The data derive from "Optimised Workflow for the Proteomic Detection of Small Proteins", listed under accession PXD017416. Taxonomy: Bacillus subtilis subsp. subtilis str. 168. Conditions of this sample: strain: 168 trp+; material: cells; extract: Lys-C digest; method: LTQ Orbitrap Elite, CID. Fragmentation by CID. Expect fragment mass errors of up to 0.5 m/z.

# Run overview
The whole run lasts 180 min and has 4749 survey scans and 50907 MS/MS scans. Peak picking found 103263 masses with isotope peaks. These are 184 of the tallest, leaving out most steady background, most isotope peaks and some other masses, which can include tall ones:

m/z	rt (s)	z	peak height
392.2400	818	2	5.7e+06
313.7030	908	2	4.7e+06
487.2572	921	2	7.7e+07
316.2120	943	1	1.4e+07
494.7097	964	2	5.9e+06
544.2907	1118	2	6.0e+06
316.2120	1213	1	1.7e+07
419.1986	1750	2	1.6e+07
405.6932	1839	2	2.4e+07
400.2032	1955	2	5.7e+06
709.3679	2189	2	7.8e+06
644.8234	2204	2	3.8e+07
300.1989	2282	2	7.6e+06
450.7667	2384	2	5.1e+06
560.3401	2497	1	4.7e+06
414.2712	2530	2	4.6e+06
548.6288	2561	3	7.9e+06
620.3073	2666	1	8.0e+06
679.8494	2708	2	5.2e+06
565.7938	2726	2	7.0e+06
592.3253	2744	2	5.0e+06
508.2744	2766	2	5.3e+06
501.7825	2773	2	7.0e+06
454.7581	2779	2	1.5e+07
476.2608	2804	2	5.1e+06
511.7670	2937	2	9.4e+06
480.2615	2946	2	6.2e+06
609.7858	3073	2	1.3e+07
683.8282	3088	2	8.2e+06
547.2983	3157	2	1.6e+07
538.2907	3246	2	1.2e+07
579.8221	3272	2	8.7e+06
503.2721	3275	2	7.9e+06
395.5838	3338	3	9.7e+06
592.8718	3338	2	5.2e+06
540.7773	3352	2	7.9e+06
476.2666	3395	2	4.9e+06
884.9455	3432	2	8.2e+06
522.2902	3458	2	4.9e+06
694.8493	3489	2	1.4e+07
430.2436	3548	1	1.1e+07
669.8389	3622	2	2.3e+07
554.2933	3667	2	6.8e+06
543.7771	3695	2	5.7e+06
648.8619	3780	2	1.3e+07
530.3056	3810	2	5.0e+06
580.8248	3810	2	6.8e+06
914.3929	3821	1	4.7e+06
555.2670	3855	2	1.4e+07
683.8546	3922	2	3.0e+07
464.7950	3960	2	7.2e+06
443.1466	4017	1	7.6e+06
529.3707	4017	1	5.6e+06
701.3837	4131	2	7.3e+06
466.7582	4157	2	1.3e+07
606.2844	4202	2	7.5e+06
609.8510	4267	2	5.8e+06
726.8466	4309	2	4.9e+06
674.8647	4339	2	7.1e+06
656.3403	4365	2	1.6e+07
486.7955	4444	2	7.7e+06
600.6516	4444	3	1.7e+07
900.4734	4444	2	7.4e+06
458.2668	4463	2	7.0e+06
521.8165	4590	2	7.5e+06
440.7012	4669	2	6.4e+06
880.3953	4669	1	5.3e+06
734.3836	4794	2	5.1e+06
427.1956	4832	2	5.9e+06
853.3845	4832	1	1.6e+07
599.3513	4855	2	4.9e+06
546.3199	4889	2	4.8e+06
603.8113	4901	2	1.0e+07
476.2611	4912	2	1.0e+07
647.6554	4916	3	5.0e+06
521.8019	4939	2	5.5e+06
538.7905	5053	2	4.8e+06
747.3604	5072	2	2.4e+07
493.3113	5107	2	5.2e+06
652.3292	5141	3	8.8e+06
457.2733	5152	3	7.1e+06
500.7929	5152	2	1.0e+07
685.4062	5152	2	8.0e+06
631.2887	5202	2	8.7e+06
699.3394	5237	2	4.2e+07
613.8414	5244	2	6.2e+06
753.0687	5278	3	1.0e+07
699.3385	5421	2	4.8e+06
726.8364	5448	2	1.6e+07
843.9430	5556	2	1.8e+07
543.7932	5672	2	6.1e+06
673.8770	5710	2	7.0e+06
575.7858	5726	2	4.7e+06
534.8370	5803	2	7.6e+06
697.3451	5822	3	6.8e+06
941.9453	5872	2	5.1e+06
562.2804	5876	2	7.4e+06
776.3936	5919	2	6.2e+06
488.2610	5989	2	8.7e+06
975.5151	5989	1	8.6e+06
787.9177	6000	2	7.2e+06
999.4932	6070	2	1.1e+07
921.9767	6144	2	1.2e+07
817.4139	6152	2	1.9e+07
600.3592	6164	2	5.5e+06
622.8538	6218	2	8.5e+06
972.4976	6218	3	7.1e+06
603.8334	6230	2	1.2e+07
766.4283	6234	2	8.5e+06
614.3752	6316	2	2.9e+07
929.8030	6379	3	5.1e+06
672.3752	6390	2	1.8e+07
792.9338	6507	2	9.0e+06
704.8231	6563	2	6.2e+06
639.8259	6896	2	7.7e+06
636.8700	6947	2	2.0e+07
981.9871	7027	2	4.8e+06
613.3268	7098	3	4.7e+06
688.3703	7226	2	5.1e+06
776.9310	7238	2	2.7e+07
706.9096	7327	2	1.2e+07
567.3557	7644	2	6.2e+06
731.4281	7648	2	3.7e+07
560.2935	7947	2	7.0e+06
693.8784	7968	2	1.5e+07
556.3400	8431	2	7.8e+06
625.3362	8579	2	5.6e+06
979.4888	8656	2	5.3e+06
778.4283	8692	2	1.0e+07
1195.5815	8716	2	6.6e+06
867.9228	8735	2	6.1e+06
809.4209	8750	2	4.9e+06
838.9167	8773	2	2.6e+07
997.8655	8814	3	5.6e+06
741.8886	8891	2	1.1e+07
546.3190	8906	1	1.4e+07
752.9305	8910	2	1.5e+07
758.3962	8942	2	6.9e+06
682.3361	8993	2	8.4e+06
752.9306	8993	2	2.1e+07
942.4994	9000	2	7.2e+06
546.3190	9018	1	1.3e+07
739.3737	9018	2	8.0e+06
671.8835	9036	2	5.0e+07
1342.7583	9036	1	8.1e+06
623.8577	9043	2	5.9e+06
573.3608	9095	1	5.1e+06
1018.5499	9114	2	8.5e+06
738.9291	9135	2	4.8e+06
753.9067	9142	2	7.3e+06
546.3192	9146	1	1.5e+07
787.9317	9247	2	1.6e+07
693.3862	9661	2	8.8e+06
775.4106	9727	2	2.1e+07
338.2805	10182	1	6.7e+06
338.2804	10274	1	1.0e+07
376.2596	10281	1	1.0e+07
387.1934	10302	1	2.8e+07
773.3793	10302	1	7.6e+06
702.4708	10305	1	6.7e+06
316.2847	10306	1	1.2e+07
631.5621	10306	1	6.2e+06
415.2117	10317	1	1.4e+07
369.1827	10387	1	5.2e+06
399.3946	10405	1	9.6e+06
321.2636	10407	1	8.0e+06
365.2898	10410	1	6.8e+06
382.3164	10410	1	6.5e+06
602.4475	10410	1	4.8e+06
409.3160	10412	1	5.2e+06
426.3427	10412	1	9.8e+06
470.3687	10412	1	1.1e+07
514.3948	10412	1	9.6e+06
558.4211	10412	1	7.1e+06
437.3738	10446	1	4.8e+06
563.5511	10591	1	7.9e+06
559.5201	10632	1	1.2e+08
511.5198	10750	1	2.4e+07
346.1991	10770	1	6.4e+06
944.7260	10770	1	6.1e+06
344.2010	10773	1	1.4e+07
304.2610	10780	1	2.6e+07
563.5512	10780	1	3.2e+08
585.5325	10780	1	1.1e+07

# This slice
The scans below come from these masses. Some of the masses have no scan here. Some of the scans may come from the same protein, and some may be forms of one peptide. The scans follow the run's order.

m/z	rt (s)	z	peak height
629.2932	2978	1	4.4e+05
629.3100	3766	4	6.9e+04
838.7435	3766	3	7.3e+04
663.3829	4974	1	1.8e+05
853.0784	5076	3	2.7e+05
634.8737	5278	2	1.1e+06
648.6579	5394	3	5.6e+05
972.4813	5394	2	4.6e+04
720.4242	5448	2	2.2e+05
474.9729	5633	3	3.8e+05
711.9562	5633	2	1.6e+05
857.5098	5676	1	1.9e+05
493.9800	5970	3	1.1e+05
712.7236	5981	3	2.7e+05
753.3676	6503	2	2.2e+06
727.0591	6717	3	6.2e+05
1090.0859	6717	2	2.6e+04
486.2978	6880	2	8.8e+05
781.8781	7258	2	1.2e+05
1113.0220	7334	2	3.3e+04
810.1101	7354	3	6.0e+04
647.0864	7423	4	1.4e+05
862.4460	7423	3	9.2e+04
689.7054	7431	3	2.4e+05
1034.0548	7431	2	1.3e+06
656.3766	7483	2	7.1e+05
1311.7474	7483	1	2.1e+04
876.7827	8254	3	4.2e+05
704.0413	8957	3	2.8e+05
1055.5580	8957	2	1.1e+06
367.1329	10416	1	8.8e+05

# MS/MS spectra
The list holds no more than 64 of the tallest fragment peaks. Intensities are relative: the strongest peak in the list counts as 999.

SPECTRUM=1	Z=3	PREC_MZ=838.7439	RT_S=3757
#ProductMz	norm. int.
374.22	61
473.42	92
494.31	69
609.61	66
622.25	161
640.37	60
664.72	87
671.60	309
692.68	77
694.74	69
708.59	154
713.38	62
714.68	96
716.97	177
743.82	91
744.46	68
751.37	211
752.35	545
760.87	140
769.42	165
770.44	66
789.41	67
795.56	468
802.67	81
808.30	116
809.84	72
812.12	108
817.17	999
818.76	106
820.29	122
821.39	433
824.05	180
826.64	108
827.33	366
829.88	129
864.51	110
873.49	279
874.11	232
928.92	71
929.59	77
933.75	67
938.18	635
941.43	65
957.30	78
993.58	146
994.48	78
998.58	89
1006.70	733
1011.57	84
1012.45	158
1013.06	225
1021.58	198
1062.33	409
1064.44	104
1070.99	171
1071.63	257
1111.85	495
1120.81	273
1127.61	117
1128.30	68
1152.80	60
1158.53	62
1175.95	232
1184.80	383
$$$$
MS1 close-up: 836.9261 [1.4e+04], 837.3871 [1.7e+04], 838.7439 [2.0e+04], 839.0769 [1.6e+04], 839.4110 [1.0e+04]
Candidate sequences:
* EMLEHELEASQTEGTRAEVVQK: confident
Fragment matches:
  473.42 y4+
  494.31 y9++
  609.61 y11++
  622.25 b5-H2O+
  640.37 b5+
  671.60 y18+++
  714.68 y19+++ or b19+++
  716.97 y13++
  751.37 b6-H2O+
  752.35 y14++ or y20+++
  769.42 b6+
  770.44 b6+ 13C
  817.17 y15++
  864.51 y16-H2O++ or b7-H2O+
  873.49 y16++
  938.18 y17++
  1006.70 y18++
  1011.57 b8+
  1012.45 b18-H2O++
  1021.58 b18++
  1064.44 b9-H2O+
  1070.99 b19++ or y19++
  1120.81 b20++
  1127.61 y20++
  1184.80 b21++

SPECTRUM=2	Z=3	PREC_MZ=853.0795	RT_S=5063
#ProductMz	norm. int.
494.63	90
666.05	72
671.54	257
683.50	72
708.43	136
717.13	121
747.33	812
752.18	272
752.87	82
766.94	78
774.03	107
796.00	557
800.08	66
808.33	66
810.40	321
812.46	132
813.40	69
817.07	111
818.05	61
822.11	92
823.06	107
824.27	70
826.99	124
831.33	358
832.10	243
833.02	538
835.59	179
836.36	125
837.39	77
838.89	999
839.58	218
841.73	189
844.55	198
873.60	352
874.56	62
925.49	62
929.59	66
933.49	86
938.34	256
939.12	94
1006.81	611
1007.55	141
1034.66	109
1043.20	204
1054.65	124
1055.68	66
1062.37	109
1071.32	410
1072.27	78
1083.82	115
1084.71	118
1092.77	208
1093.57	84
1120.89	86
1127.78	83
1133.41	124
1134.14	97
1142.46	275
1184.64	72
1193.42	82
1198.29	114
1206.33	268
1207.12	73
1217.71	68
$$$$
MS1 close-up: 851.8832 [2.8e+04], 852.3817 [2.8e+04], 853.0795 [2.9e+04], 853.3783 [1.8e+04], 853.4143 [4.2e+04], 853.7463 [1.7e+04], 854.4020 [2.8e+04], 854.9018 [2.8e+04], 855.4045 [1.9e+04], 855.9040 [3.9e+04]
Compared with scan 1, the neutral mass is about 43.01 Da heavier. Shared peaks include scan 1's y13++, y15++, y16++, y17++, y18++ and y20++. Moved by the same mass, divided by the ion's charge: scan 1's b5+ to 683.50, b18++ to 1043.20, b20++ to 1142.46, b21++ to 1206.33.
Candidate sequences:
* (+43.01)-EMLEHELEASQTEGTRAEVVQK: likely
Fragment matches:
  683.50 b5+
  717.13 y13++
  752.87 y14++
  796.00 y21+++
  812.46 b6+ or y7-NH3+
  817.07 y15++
  873.60 y16++
  925.49 b7+
  938.34 y17++
  1006.81 y18++
  1043.20 b18++
  1071.32 y19++
  1092.77 b19++
  1127.78 y20++
  1142.46 b20++
  1193.42 y21++
  1206.33 b21++
  1217.71 y11+

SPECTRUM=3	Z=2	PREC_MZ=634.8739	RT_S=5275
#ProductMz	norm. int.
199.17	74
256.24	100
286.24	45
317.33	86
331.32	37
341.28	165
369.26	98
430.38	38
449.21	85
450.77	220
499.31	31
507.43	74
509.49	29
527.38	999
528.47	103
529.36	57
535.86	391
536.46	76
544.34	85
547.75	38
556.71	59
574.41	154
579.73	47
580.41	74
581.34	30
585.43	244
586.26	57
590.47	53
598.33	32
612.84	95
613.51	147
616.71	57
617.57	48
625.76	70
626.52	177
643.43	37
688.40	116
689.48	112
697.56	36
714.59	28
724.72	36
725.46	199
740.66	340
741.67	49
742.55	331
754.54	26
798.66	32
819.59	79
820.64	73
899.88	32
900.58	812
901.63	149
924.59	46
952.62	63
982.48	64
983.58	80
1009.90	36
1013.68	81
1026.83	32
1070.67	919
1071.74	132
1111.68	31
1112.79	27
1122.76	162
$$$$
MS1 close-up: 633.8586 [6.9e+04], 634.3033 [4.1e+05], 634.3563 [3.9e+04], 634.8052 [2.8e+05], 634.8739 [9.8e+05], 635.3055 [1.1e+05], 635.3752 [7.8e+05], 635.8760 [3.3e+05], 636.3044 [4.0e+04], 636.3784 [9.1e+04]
Candidate sequences:
* VVGLC(+57.02)NVPIGIK: confident
Fragment matches:
  199.17 b2+
  256.24 b3+
  317.33 y3+
  341.28 a4+
  369.26 b4+
  430.38 y4+
  450.77 y8++
  507.43 y9++
  509.49 y5-H2O+
  527.38 y5+
  528.47 y5+ 13C
  529.36 b5+
  535.86 y10++
  585.43 y11++
  626.52 y6+
  643.43 b6+
  725.46 b7-NH3+
  740.66 y7+
  741.67 y7+ 13C
  742.55 b7+
  900.58 y8+
  901.63 y8+ 13C
  924.59 a9+
  952.62 b9+
  1013.68 y9+
  1070.67 y10+
  1071.74 y10+ 13C
  1122.76 b11+

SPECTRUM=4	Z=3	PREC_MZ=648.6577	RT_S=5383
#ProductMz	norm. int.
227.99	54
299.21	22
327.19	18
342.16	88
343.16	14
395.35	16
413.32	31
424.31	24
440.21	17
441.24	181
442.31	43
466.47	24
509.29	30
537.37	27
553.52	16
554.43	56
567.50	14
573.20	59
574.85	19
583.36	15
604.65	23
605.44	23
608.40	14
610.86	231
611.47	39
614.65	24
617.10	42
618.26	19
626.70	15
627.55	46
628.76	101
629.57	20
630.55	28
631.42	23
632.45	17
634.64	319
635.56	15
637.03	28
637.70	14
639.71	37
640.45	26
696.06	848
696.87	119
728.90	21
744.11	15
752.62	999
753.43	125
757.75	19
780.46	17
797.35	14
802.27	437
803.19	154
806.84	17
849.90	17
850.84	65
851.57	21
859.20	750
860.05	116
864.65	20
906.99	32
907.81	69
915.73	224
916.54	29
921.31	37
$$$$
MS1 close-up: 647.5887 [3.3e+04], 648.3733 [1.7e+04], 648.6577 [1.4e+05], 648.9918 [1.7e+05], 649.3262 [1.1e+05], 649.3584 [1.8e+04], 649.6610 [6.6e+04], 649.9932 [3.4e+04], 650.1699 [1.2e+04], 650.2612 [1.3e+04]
Candidate sequences:
* (+43.01)-ALNVIPC(+57.02)GYHRYYFK: likely
Fragment matches:
  227.99 b2+
  342.16 b3+
  424.31 b4-NH3+
  441.24 b4+
  442.31 b4+ 13C
  537.37 b5-NH3+
  554.43 b5+
  610.86 y14+++
  696.06 y10++
  752.62 y11++
  802.27 y12++
  859.20 y13++
  915.73 y14++

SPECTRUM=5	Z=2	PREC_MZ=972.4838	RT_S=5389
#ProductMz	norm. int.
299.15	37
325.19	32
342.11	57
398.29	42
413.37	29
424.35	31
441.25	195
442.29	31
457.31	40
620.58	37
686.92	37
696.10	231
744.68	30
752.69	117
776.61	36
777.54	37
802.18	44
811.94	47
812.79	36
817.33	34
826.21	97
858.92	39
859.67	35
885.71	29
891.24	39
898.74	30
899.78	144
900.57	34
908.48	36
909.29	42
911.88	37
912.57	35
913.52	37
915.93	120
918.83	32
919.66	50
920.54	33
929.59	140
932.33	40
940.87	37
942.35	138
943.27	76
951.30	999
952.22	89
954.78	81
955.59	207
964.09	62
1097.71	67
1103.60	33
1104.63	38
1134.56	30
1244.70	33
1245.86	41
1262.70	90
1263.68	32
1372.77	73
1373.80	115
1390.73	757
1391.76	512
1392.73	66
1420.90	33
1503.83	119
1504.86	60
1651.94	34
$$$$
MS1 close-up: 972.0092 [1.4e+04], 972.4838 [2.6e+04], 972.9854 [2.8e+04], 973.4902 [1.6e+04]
Candidate sequences:
* (+43.01)-ALNVIPC(+57.02)GYHRYYFK: probable
Fragment matches:
  325.19 b3-NH3+
  342.11 b3+
  413.37 a4+
  424.35 b4-NH3+
  441.25 b4+
  442.29 b4+ 13C
  457.31 y3+
  696.10 y10++
  752.69 y11++
  776.61 y5+
  802.18 y12++
  826.21 b13++
  858.92 y13++
  899.78 b14++
  913.52 y6+
  915.93 y14++
  1373.80 y10-NH3+
  1390.73 y10+
  1391.76 y10+ 13C
  1503.83 y11+
  1504.86 y11+ 13C

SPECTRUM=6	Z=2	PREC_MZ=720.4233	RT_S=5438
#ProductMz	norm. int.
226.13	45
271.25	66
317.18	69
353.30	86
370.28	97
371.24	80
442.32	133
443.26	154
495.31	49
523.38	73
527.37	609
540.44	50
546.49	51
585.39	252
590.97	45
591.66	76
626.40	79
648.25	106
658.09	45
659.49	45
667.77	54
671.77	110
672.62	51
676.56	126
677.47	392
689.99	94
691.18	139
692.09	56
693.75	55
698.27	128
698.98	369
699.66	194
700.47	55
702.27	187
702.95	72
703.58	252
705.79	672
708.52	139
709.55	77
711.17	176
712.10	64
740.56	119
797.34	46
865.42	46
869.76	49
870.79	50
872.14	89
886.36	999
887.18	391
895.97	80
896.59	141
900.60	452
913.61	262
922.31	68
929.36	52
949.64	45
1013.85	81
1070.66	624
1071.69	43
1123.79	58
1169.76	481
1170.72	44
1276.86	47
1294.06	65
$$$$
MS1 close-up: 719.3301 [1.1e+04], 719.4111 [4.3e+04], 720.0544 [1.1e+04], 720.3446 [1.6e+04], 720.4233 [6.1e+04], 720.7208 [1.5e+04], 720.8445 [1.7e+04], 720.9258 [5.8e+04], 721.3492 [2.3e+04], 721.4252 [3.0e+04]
Compared with scan 3, this peptide measures about 171.10 Da heavier. Shared peaks include that scan's y3+, y5+, y7+, y8+, y9+, y10+ and y11++. Shifted by that mass: that scan's b2+ to 370.28 (b3+ here), b4+ to 540.44 (b5+ here), b5+ to 700.47 (b6+ here), b7+ to 913.61 (b8+ here), b9+ to 1123.79 (b10+ here).
Candidate sequences:
* K(+43.01)VVGLC(+57.02)NVPIGIK: possible
* (+43.01)-KVVGLC(+57.02)NVPIGIK: unlikely
Positional isomers that this scan does not fully resolve.
Fragment matches (top candidate):
  271.25 b2+
  317.18 y3+
  353.30 b3-NH3+
  370.28 b3+
  523.38 b5-NH3+
  527.37 y5+
  540.44 b5+
  585.39 y11++
  700.47 b6+
  740.56 y7+
  896.59 b8-NH3+
  900.60 y8+
  913.61 b8+
  1013.85 y9+
  1070.66 y10+
  1071.69 y10+ 13C
  1123.79 b10+
  1169.76 y11+
  1170.72 y11+ 13C
  1276.86 b12-NH3+

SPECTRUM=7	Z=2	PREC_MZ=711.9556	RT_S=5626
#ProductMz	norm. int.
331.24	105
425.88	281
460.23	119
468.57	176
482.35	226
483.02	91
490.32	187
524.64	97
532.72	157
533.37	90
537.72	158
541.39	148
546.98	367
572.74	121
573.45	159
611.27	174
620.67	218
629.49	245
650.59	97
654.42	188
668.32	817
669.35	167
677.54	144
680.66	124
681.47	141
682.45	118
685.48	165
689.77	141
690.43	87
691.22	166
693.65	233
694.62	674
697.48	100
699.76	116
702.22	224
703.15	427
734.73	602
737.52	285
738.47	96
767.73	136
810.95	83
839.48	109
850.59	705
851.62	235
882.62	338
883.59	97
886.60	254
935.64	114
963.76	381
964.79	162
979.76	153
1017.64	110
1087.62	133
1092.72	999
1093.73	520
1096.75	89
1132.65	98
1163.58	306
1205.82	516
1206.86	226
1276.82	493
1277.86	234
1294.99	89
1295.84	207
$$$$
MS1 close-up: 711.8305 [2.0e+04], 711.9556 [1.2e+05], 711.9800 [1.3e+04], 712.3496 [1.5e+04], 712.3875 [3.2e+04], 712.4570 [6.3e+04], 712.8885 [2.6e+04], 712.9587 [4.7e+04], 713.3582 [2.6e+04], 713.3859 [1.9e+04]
Candidate sequences:
* GLRTIPVILEIAK: confident
Fragment matches:
  331.24 y3+
  460.23 y4+
  541.39 b5+
  546.98 b10++
  573.45 y5+
  703.15 precursor-H2O++
  737.52 b7+
  738.47 b7+ 13C
  850.59 b8+
  851.62 b8+ 13C
  882.62 y8+
  883.59 y8+ 13C
  935.64 a9+
  963.76 b9+
  964.79 b9+ 13C
  1092.72 b10+
  1093.73 b10+ 13C
  1096.75 y10+
  1205.82 b11+
  1206.86 b11+ 13C
  1276.82 b12+
  1277.86 b12+ 13C

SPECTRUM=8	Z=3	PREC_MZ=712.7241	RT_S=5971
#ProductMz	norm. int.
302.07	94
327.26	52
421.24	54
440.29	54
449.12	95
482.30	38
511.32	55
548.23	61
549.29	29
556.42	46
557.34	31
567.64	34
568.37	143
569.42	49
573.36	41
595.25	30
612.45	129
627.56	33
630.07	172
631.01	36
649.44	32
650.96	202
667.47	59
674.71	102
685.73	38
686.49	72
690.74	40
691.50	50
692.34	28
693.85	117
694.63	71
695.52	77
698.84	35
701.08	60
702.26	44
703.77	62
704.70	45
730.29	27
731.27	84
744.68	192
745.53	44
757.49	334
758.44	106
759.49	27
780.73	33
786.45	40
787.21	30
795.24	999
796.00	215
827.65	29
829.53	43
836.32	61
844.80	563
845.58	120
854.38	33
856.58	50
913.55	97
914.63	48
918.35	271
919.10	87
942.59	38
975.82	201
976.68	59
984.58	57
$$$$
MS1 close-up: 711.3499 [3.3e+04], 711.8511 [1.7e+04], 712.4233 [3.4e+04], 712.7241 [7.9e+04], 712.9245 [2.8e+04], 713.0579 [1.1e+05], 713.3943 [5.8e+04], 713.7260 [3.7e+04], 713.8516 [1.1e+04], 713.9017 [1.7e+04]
Candidate sequences:
* DADFVTTQFRVGLLQARAK: confident
Fragment matches:
  302.07 b3+
  449.12 b4+
  548.23 b5+
  549.29 b5+ 13C
  573.36 y5+
  612.45 y16+++
  630.07 y11++
  650.96 y17+++
  674.71 y18+++
  686.49 y6+
  693.85 y12++
  744.68 y13++
  795.24 y14++
  844.80 y15++
  856.58 y8+
  918.35 y16++
  975.82 y17++

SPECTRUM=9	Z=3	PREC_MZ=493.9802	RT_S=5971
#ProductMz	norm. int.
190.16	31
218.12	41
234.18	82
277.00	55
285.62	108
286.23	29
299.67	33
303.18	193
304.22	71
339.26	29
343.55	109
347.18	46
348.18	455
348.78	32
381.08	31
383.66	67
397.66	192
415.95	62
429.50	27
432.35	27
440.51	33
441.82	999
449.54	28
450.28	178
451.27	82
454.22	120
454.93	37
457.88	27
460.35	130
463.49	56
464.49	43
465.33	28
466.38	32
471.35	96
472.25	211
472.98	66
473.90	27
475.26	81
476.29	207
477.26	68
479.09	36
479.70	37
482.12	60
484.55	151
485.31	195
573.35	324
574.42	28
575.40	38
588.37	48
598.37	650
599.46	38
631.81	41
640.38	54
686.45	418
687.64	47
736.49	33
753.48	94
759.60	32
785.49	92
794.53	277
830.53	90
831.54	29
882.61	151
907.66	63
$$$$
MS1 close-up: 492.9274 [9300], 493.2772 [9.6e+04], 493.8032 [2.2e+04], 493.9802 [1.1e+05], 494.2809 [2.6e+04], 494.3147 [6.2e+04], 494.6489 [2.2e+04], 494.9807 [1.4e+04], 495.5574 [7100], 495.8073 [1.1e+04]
Compared with scan 7, this peptide measures about 57.02 Da heavier. Recurring here: scan 7's y4+, y5+ and y8+. Shifted by that mass, divided by the ion's charge: scan 7's b5+ to 598.37, b7+ to 794.53, b8+ to 907.66, b10++ to 575.40.
Candidate sequences:
* (+57.02)-GLRTIPVILEIAK: likely
Fragment matches:
  218.12 y2+
  299.67 b5++
  343.55 y6++
  348.18 b6++
  397.66 b7++
  441.82 y8++
  454.22 b8++
  460.35 y4+
  485.31 b4+
  573.35 y5+
  574.42 y5+ 13C
  575.40 b10++
  598.37 b5+
  599.46 b5+ 13C
  686.45 y6+
  687.64 y6+ 13C
  785.49 y7+
  794.53 b7+
  882.61 y8+
  907.66 b8+

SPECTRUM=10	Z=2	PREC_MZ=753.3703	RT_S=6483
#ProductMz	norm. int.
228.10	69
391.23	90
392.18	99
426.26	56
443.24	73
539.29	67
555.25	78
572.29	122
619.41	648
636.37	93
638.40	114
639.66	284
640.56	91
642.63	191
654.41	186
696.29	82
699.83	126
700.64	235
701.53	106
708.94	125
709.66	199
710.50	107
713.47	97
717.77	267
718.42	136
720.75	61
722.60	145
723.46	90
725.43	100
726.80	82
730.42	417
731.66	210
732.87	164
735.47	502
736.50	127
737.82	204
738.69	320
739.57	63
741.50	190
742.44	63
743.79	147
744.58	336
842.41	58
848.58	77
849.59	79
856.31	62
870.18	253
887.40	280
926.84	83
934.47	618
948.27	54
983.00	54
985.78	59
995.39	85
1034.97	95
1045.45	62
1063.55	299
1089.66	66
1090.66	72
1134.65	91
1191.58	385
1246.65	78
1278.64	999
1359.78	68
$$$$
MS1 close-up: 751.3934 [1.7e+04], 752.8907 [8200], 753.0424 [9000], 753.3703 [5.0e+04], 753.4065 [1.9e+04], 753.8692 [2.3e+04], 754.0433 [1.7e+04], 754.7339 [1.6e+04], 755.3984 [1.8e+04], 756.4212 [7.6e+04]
Candidate sequences:
* NISGAEWEPDFLK: confident
Fragment matches:
  228.10 b2+
  426.26 b5-NH3+
  443.24 b5+
  555.25 b6-NH3+
  572.29 b6+
  619.41 y5+
  696.29 y12++
  730.42 a7+ or y6-H2O+
  744.58 precursor-H2O++
  887.40 b8+
  934.47 y7+
  1045.45 y8-H2O+
  1063.55 y8+
  1134.65 y9+
  1191.58 y10+
  1246.65 b11+
  1278.64 y11+
  1359.78 b12+

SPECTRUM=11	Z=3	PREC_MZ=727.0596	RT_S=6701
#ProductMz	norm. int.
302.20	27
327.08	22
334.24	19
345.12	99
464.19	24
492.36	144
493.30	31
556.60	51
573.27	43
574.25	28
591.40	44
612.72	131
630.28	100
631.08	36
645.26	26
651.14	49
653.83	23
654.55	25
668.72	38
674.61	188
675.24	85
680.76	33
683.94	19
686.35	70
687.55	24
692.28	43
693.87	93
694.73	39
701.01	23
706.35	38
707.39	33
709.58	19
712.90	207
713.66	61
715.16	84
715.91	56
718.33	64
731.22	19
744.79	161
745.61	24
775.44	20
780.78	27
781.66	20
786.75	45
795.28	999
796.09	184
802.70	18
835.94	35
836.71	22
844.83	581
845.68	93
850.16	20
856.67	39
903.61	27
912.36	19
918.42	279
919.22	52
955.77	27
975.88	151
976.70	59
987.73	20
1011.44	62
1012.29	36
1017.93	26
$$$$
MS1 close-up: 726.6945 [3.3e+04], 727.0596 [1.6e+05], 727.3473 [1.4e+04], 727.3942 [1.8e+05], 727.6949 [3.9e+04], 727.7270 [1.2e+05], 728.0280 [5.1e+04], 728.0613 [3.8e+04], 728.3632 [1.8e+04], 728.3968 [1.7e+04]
Against scan 8, this peptide measures about 43.01 Da heavier. Shared peaks include that scan's y11++, y12++, y13++, y14++, y15++, y16++, y17++ and y18+++. Moved by the same mass: that scan's b3+ to 345.12, b4+ to 492.36, b5+ to 591.40.
Candidate sequences:
* (+43.01)-DADFVTTQFRVGLLQARAK: probable
Fragment matches:
  327.08 b3-H2O+
  345.12 b3+
  492.36 b4+
  493.30 b4+ 13C
  591.40 b5+
  612.72 b10++ or y16+++
  630.28 y11++
  674.61 y18+++
  686.35 y6+
  692.28 b6+
  693.87 y12++
  744.79 y13++
  795.28 y14++
  844.83 y15++
  856.67 y8+
  918.42 y16++
  975.88 y17++

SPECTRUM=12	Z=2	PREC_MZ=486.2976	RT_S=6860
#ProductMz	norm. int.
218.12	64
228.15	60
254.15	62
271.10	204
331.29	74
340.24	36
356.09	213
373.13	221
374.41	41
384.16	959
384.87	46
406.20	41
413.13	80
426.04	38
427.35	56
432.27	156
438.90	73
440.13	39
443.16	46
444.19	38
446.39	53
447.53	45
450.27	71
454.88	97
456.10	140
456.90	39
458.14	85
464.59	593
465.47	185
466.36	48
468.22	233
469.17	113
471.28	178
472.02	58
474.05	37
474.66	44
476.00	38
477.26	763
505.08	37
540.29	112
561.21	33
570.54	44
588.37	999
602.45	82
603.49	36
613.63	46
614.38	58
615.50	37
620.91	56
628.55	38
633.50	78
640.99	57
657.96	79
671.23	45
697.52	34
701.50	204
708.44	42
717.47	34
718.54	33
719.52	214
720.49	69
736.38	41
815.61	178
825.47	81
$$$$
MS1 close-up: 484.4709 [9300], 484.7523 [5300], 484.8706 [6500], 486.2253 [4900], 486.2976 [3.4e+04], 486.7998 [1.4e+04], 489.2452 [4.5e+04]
Candidate sequences:
* (+43.01)-LNIVGTLAK: probable
Fragment matches:
  218.12 y2+
  254.15 b2-NH3+
  271.10 b2+
  331.29 y3+
  356.09 a3+
  384.16 b3+
  432.27 y4+
  471.28 y5-H2O+
  477.26 precursor-H2O++
  540.29 b5+
  588.37 y6+
  701.50 y7+
  736.38 b7-H2O+
  815.61 y8+
  825.47 b8+

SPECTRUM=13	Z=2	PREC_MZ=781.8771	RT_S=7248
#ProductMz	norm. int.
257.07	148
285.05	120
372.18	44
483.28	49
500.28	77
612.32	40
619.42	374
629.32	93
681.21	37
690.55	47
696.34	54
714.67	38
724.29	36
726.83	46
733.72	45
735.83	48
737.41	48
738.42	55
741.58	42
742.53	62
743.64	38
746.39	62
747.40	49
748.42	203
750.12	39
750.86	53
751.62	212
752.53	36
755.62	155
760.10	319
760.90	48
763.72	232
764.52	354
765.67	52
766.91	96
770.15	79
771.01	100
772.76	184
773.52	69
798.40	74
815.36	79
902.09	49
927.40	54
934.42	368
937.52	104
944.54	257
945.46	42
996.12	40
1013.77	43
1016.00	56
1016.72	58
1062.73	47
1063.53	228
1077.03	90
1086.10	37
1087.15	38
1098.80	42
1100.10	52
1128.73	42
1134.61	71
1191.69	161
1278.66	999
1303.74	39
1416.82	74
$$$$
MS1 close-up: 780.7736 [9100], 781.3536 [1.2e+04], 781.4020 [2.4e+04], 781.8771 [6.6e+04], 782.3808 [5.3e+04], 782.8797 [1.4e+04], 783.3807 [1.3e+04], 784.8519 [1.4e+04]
Compared with scan 10, the neutral mass is about 57.01 Da heavier. Recurring here: that scan's y5+, y7+, y8+, y9+, y10+, y11+ and y12++. Moved by the same mass: that scan's b2+ to 285.05, b5+ to 500.28, b6+ to 629.32, b8+ to 944.54, b11+ to 1303.74.
Candidate sequences:
* (+57.02)-NISGAEWEPDFLK: likely
Fragment matches:
  257.07 a2+
  285.05 b2+
  372.18 b3+
  483.28 b5-NH3+
  500.28 b5+
  612.32 b6-NH3+
  619.42 y5+
  629.32 b6+
  696.34 y12++
  748.42 y6+
  772.76 precursor-H2O++
  798.40 b7-NH3+
  815.36 b7+
  927.40 b8-NH3+
  934.42 y7+
  944.54 b8+
  945.46 b8+ 13C
  1063.53 y8+
  1134.61 y9+
  1191.69 y10+
  1278.66 y11+
  1303.74 b11+
  1416.82 b12+

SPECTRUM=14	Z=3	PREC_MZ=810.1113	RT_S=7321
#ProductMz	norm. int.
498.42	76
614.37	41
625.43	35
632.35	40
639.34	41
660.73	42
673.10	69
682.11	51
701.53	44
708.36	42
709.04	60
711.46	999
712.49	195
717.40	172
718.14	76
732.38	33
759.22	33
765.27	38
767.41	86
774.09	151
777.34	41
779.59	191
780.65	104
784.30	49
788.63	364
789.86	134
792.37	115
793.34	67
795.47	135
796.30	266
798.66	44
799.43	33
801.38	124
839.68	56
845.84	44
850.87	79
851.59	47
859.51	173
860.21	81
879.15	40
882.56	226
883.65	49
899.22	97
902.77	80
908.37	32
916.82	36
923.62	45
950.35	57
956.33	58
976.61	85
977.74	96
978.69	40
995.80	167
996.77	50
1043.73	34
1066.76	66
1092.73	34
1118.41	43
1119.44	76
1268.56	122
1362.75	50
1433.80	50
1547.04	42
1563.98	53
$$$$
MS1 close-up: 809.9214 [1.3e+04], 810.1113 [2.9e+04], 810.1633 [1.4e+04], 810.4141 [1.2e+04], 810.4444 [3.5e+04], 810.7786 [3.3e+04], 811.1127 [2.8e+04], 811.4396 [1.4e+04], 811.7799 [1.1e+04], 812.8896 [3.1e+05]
Candidate sequences:
* ELFELYKDPNLAIK(+43.01)PPQLEK: probable
Fragment matches:
  498.42 y8++
  625.43 b10++
  632.35 b5+
  682.11 b11++
  711.46 y6+
  712.49 y6+ 13C
  717.40 b12++
  767.41 y19+++ or a6+
  774.09 b13++
  777.34 b6-H2O+
  795.47 b6+
  859.51 b14++
  882.56 y7+
  883.65 y7+ 13C
  899.22 y15++ or b15-H2O++
  923.62 b7+
  977.74 y8-H2O+
  995.80 y8+
  996.77 y8+ 13C
  1066.76 y9+
  1362.75 b11+
  1433.80 b12+
  1547.04 b13+

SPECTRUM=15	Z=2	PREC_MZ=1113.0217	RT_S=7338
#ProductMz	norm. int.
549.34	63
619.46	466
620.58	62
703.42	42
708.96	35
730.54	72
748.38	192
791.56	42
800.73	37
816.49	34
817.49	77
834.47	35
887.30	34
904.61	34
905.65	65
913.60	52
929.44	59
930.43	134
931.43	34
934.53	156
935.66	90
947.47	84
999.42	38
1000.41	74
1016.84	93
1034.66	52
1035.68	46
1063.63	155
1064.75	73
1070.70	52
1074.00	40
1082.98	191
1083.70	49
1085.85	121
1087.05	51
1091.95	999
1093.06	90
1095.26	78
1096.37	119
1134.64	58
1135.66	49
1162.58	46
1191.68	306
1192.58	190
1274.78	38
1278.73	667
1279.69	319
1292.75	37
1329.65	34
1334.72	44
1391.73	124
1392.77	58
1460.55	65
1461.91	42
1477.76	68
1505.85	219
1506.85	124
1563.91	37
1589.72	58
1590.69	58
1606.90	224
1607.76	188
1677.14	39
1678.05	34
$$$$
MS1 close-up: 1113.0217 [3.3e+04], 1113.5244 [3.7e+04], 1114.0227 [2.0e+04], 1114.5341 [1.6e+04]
Relative to scan 10, this peptide measures about 719.30 Da heavier. Shared peaks include that scan's y5+, y7+, y8+, y10+ and y11+. Shifted by that mass: that scan's b2+ to 947.47 (b8+ here), b5+ to 1162.58 (b11+ here), b8+ to 1606.90 (b14+ here).
Candidate sequences:
* NAMTMK(+43.01)NISGAEWEPDFLK: probable
Fragment matches:
  549.34 b5+
  619.46 y5+
  620.58 y5+ 13C
  703.42 b6-NH3+
  748.38 y6+
  816.49 b7-H2O+
  817.49 b7-NH3+
  834.47 b7+
  904.61 y15++
  930.43 b8-NH3+
  931.43 b8-NH3+ 13C
  934.53 y7+
  935.66 y7+ 13C
  947.47 b8+
  1034.66 b9+
  1063.63 y8+
  1064.75 y8+ 13C
  1162.58 b11+
  1191.68 y10+
  1192.58 y10+ 13C
  1274.78 b12-NH3+
  1278.73 y11+
  1279.69 y11+ 13C
  1391.73 y12+
  1392.77 y12+ 13C
  1477.76 b13+
  1505.85 y13+
  1506.85 y13+ 13C
  1589.72 b14-NH3+
  1590.69 b14-NH3+ 13C
  1606.90 b14+
  1607.76 b14+ 13C

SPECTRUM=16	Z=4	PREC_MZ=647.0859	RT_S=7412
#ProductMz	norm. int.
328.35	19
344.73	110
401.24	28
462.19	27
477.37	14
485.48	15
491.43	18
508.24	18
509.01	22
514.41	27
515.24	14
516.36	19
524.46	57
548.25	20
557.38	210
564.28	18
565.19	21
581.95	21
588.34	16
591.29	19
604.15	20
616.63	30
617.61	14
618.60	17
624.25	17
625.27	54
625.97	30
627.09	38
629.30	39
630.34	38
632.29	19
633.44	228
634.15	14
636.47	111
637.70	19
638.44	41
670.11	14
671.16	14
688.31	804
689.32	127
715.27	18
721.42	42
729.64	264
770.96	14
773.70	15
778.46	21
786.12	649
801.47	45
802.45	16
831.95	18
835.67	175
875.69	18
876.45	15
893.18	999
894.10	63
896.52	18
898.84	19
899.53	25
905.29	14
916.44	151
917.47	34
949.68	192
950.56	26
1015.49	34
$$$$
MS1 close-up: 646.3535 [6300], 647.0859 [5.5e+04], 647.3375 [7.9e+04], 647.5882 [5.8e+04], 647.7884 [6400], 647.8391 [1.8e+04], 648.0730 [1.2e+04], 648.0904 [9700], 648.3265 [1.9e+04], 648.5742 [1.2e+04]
Candidate sequences:
* RYDELPVRELWLVDIPEGEEK: confident
Fragment matches:
  344.73 y6++
  401.24 y7++
  462.19 y4+
  557.38 b13+++
  633.44 b15+++
  636.47 b10++
  688.31 y6+
  689.32 y6+ 13C
  729.64 b11++
  786.12 b12++
  801.47 y7+
  802.45 y7+ 13C
  835.67 b13++
  893.18 b14++
  916.44 y8+
  917.47 y8+ 13C
  949.68 b15++
  1015.49 y9+

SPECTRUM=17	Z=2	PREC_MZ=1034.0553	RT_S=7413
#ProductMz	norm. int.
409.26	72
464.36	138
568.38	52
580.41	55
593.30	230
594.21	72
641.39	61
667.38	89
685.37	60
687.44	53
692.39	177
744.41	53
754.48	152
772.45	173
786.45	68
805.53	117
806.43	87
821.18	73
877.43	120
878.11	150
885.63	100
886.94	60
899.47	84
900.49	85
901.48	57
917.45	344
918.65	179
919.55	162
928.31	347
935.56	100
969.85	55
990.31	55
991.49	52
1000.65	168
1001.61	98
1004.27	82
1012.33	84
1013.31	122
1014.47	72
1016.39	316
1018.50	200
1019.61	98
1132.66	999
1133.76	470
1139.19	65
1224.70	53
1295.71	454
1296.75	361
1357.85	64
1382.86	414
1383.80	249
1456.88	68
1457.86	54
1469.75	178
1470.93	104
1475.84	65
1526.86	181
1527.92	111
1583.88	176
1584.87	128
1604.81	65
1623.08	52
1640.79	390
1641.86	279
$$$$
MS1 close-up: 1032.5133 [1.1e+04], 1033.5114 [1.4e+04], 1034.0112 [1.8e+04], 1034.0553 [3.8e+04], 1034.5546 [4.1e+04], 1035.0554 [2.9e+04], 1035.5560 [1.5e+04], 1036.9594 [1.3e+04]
Candidate sequences:
* IVTIGGGSSYTPELVEGFIK: confident
Fragment matches:
  409.26 b4-H2O+
  464.36 y4+
  580.41 b7-H2O+
  593.30 y5+
  594.21 y5+ 13C
  667.38 b8-H2O+
  685.37 b8+
  692.39 y6+
  744.41 a9+
  754.48 b9-H2O+
  772.45 b9+
  805.53 y7+
  821.18 y16++
  877.43 y17++
  917.45 b10-H2O+ or y8-NH3+
  928.31 y18++
  935.56 b10+
  1018.50 b11-H2O+
  1019.61 b11-H2O+ 13C
  1132.66 y10+
  1133.76 y10+ 13C
  1295.71 y11+
  1296.75 y11+ 13C
  1357.85 b14-H2O+
  1382.86 y12+
  1383.80 y12+ 13C
  1456.88 b15-H2O+
  1457.86 b15-H2O+ 13C
  1469.75 y13+
  1470.93 y13+ 13C
  1526.86 y14+
  1527.92 y14+ 13C
  1583.88 y15+
  1584.87 y15+ 13C
  1640.79 y16+
  1641.86 y16+ 13C

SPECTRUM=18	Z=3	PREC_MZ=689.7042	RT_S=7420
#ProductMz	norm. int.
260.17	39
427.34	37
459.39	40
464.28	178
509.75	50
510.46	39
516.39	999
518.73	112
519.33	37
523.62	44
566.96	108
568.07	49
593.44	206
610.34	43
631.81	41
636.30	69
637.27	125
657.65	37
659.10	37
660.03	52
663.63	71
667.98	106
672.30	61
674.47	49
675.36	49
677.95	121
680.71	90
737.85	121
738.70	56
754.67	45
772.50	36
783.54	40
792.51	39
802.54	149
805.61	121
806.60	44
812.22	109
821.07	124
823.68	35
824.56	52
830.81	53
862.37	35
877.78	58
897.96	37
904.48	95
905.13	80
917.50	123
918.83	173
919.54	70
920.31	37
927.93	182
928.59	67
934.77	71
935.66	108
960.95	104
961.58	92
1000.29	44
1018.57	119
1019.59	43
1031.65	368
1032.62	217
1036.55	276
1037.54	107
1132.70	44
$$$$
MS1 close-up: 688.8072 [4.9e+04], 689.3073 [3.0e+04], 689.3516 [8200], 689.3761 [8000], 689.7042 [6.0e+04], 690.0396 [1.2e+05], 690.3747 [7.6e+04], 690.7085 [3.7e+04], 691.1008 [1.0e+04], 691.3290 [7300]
Same neutral mass as scan 17, in a different charge state and at about the same time. Shared peaks include that scan's b10+, y4+, y5+, y7+, y10+, y16++, y17++ and y18++.
Candidate sequences:
* IVTIGGGSSYTPELVEGFIK: confident
Fragment matches:
  260.17 y2+
  427.34 b4+
  464.28 y4+
  516.39 y9++
  518.73 b11++
  566.96 y10++
  593.44 y5+
  674.47 y6-H2O+
  737.85 b15++
  772.50 b9+
  792.51 y15++
  802.54 b16++
  805.61 y7+
  806.60 y7+ 13C
  812.22 y16-H2O++
  821.07 y16++
  877.78 y17++
  904.48 b18++
  917.50 y8-NH3+ or b10-H2O+
  927.93 y18++
  934.77 y8+
  935.66 b10+
  960.95 b19++
  1018.57 b11-H2O+
  1019.59 b11-H2O+ 13C
  1031.65 y9+
  1032.62 y9+ 13C
  1036.55 b11+
  1037.54 b11+ 13C
  1132.70 y10+

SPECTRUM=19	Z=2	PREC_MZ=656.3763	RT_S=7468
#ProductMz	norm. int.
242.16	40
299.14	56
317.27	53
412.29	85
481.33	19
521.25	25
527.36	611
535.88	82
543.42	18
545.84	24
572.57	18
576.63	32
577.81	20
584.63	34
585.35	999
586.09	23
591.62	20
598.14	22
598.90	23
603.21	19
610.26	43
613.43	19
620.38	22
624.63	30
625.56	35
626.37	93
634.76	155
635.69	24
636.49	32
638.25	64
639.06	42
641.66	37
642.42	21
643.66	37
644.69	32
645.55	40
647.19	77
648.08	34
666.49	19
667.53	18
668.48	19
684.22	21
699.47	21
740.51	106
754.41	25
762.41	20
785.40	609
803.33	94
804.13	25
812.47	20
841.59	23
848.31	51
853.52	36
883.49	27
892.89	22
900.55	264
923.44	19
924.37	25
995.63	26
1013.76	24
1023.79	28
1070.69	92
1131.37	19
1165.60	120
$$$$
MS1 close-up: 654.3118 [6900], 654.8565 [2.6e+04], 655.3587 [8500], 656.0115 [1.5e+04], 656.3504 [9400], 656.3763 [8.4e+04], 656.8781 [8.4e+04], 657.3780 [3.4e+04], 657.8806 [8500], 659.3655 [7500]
Relative to scan 3, the neutral mass is about 43.00 Da heavier. The peaks in common include that scan's y3+, y5+, y6+, y7+, y8+, y10+, y10++ and y11++. Shifted by that mass: scan 3's b3+ to 299.14, b4+ to 412.29, b7+ to 785.40, b11+ to 1165.60.
Candidate sequences:
* (+43.01)-VVGLC(+57.02)NVPIGIK: probable
Fragment matches:
  299.14 b3+
  317.27 y3+
  412.29 b4+
  527.36 y5+
  535.88 y10++
  585.35 y11++
  626.37 y6+
  740.51 y7+
  785.40 b7+
  883.49 y8-NH3+
  900.55 y8+
  1070.69 y10+
  1165.60 b11+

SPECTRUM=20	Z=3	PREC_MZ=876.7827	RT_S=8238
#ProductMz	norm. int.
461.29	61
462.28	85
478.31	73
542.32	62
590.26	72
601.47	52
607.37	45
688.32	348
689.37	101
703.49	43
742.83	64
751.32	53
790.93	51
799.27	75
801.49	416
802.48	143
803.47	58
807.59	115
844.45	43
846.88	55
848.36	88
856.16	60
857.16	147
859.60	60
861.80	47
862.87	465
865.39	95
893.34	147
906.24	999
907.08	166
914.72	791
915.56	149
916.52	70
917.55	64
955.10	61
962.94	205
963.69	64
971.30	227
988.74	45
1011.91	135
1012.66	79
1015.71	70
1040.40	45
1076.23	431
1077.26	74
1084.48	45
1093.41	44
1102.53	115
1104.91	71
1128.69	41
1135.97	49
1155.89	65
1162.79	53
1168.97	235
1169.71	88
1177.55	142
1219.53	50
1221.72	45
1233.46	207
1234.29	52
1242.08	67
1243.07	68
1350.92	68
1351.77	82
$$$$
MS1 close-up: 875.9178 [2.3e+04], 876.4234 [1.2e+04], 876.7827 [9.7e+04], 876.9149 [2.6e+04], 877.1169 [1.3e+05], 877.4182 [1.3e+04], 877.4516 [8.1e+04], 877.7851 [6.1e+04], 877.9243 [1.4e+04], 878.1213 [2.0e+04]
Compared with scan 16, the neutral mass is about 43.01 Da heavier. Recurring here: that scan's y4+, y6+, y7+ and y9+. Moved by the same mass, divided by the ion's charge: that scan's b12++ to 807.59, b14++ to 914.72, b15++ to 971.30.
Candidate sequences:
* (+43.01)-RYDELPVRELWLVDIPEGEEK: probable
Fragment matches:
  461.29 b3-NH3+
  462.28 y4+
  478.31 b3+
  590.26 b4-NH3+
  601.47 b9++
  607.37 b4+
  688.32 y6+
  689.37 y6+ 13C
  801.49 y7+
  802.48 y7+ 13C
  807.59 b12++
  857.16 y14++ or b13++
  906.24 y15++ or b14-NH3++
  914.72 b14++
  955.10 y16++
  971.30 b15++
  1011.91 y17++
  1015.71 y9+
  1076.23 y18++
  1128.69 y10+
  1177.55 b19++

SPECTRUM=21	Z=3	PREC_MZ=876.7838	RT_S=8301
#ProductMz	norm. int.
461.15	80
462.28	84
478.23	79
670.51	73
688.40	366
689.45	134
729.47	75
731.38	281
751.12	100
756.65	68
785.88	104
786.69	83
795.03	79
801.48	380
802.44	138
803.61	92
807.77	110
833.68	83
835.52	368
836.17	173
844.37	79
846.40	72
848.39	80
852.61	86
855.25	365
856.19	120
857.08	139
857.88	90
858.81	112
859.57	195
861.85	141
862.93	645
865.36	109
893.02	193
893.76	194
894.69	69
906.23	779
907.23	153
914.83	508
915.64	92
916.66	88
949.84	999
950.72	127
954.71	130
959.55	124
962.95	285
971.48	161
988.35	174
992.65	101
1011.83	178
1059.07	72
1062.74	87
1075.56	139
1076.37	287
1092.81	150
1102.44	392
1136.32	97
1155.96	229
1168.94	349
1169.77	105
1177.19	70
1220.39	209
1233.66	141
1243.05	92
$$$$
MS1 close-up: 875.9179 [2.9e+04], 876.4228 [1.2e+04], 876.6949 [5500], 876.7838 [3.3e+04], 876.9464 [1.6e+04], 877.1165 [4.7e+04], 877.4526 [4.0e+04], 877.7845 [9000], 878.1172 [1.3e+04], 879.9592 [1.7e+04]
The same precursor as scan 20. Shared peaks include that scan's b14++, b15++, b19++, y4+, y6+, y7+, y17++ and y18++.
Candidate sequences:
* (+43.01)-RYDELPVRELWLVDIPEGEEK: likely
* RYDELPVRELWLVDIPEGEEK(+43.01): unlikely
Positional isomers that this scan does not fully resolve.
Fragment matches (top candidate):
  461.15 b3-NH3+
  462.28 y4+
  478.23 b3+
  688.40 y6+
  689.45 y6+ 13C
  751.12 b11++
  801.48 y7+
  802.44 y7+ 13C
  807.77 b12++
  857.08 y14++ or b13++
  914.83 b14++
  971.48 b15++
  1011.83 y17++
  1076.37 y18++
  1177.19 b19++

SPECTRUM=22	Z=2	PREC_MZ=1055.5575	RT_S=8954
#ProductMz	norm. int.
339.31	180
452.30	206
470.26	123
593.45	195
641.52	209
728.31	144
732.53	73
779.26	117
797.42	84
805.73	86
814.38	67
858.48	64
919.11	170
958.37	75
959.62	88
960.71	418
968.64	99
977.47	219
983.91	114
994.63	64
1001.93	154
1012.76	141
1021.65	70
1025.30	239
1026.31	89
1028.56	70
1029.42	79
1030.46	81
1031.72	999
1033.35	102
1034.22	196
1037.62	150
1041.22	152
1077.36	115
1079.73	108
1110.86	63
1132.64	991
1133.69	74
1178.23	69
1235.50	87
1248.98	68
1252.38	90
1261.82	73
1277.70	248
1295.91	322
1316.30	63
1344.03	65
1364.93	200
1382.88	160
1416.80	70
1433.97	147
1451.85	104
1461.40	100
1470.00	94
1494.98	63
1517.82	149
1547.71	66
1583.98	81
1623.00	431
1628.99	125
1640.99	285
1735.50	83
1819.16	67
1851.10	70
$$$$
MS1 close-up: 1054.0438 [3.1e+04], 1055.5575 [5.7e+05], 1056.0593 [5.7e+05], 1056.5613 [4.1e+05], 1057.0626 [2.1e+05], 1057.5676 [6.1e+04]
Against scan 17, the neutral mass is about 43.00 Da heavier. The peaks in common include that scan's y5+, y7+, y10+, y11+, y12+, y13+, y15+ and y16+.
Candidate sequences:
* (+43.01)-IVTIGGGSSYTPELVEGFIK: probable
Fragment matches:
  339.31 b3-H2O+
  452.30 b4-H2O+
  593.45 y5+
  641.52 b7+
  797.42 b9-H2O+
  805.73 y7+
  919.11 y18-H2O++
  960.71 b10-H2O+
  968.64 y19-H2O++
  1031.72 y9+
  1079.73 b11+
  1132.64 y10+
  1133.69 y10+ 13C
  1295.91 y11+
  1364.93 y12-H2O+
  1382.88 y12+
  1451.85 y13-H2O+
  1470.00 y13+
  1517.82 b15+
  1583.98 y15+
  1628.99 b16-H2O+
  1640.99 y16+
  1851.10 b18+

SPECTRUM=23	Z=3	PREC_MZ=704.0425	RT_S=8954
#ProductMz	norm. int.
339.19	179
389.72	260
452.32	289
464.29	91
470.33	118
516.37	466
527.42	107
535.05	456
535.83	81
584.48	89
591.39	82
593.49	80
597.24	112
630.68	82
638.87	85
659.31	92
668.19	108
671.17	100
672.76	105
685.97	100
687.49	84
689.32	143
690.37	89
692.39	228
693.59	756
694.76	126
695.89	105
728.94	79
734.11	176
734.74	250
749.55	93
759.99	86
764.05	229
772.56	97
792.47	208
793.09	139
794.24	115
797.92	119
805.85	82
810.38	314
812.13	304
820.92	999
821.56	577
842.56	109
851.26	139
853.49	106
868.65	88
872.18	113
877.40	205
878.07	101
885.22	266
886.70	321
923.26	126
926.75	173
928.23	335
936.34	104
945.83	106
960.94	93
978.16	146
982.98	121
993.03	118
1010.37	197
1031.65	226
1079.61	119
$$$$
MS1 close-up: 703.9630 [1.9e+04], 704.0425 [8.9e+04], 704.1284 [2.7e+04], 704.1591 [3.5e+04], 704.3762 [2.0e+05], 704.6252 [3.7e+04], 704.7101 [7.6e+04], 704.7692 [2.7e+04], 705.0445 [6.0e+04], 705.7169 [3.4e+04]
The same neutral mass as scan 22, at another charge and at about the same time. Shared peaks include that scan's b11+, y5+ and y9+.
Candidate sequences:
* (+43.01)-IVTIGGGSSYTPELVEGFIK: likely
Fragment matches:
  339.19 b3-H2O+
  452.32 b4-H2O+
  464.29 y4+
  470.33 b4+
  516.37 y9++
  527.42 b5+
  584.48 b6+
  593.49 y5+
  692.39 y6+
  764.05 y14++
  792.47 y15++
  812.13 y16-H2O++
  820.92 y16++
  877.40 y17++
  928.23 y18++
  1031.65 y9+
  1079.61 b11+

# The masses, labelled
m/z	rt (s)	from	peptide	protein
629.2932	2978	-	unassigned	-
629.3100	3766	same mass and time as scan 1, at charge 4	EMLEHELEASQTEGTRAEVVQK	licH
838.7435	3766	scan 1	EMLEHELEASQTEGTRAEVVQK	licH
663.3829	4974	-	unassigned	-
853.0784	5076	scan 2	(+43.01)-EMLEHELEASQTEGTRAEVVQK (uncertain)	licH, if the peptide is right
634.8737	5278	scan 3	VVGLC(+57.02)NVPIGIK	licH
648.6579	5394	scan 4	(+43.01)-ALNVIPC(+57.02)GYHRYYFK (uncertain)	licH, if the peptide is right
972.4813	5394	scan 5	(+43.01)-ALNVIPC(+57.02)GYHRYYFK	licH
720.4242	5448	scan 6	K(+43.01)VVGLC(+57.02)NVPIGIK (site uncertain)	licH
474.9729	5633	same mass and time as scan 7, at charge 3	GLRTIPVILEIAK	licH
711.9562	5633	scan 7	GLRTIPVILEIAK	licH
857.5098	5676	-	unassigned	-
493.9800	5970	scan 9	(+57.02)-GLRTIPVILEIAK (uncertain)	licH, if the peptide is right
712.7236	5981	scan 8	DADFVTTQFRVGLLQARAK	licH
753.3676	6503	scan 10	NISGAEWEPDFLK	licH
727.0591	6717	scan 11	(+43.01)-DADFVTTQFRVGLLQARAK	licH
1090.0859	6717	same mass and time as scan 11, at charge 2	(+43.01)-DADFVTTQFRVGLLQARAK	licH
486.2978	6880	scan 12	(+43.01)-LNIVGTLAK	licH
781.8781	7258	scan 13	(+57.02)-NISGAEWEPDFLK (uncertain)	licH, if the peptide is right
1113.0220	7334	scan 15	NAMTMK(+43.01)NISGAEWEPDFLK	licH
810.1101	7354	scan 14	ELFELYKDPNLAIK(+43.01)PPQLEK	licH
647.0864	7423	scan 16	RYDELPVRELWLVDIPEGEEK	licH
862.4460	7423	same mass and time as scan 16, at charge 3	RYDELPVRELWLVDIPEGEEK	licH
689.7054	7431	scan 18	IVTIGGGSSYTPELVEGFIK	licH
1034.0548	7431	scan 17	IVTIGGGSSYTPELVEGFIK	licH
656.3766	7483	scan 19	(+43.01)-VVGLC(+57.02)NVPIGIK	licH
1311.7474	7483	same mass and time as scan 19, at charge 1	(+43.01)-VVGLC(+57.02)NVPIGIK	licH
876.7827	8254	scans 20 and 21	(+43.01)-RYDELPVRELWLVDIPEGEEK	licH
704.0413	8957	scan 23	(+43.01)-IVTIGGGSSYTPELVEGFIK (uncertain)	licH, if the peptide is right
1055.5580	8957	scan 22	(+43.01)-IVTIGGGSSYTPELVEGFIK	licH
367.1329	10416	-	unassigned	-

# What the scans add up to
- Scans 1, 3, 5, 6, 7, 8, 10, 11, 12, 14, 15, 16, 17, 18, 19, 20, 21 and 22: 12 peptides of Probable 6-phospho-beta-glucosidase (licH, P46320). These scans cover residues 7-56, 80-98, 122-134, 167-179, 229-262, 265-286 and 290-309 of its 442 residues. Scans 2, 4, 9, 13 and 23 may belong here too.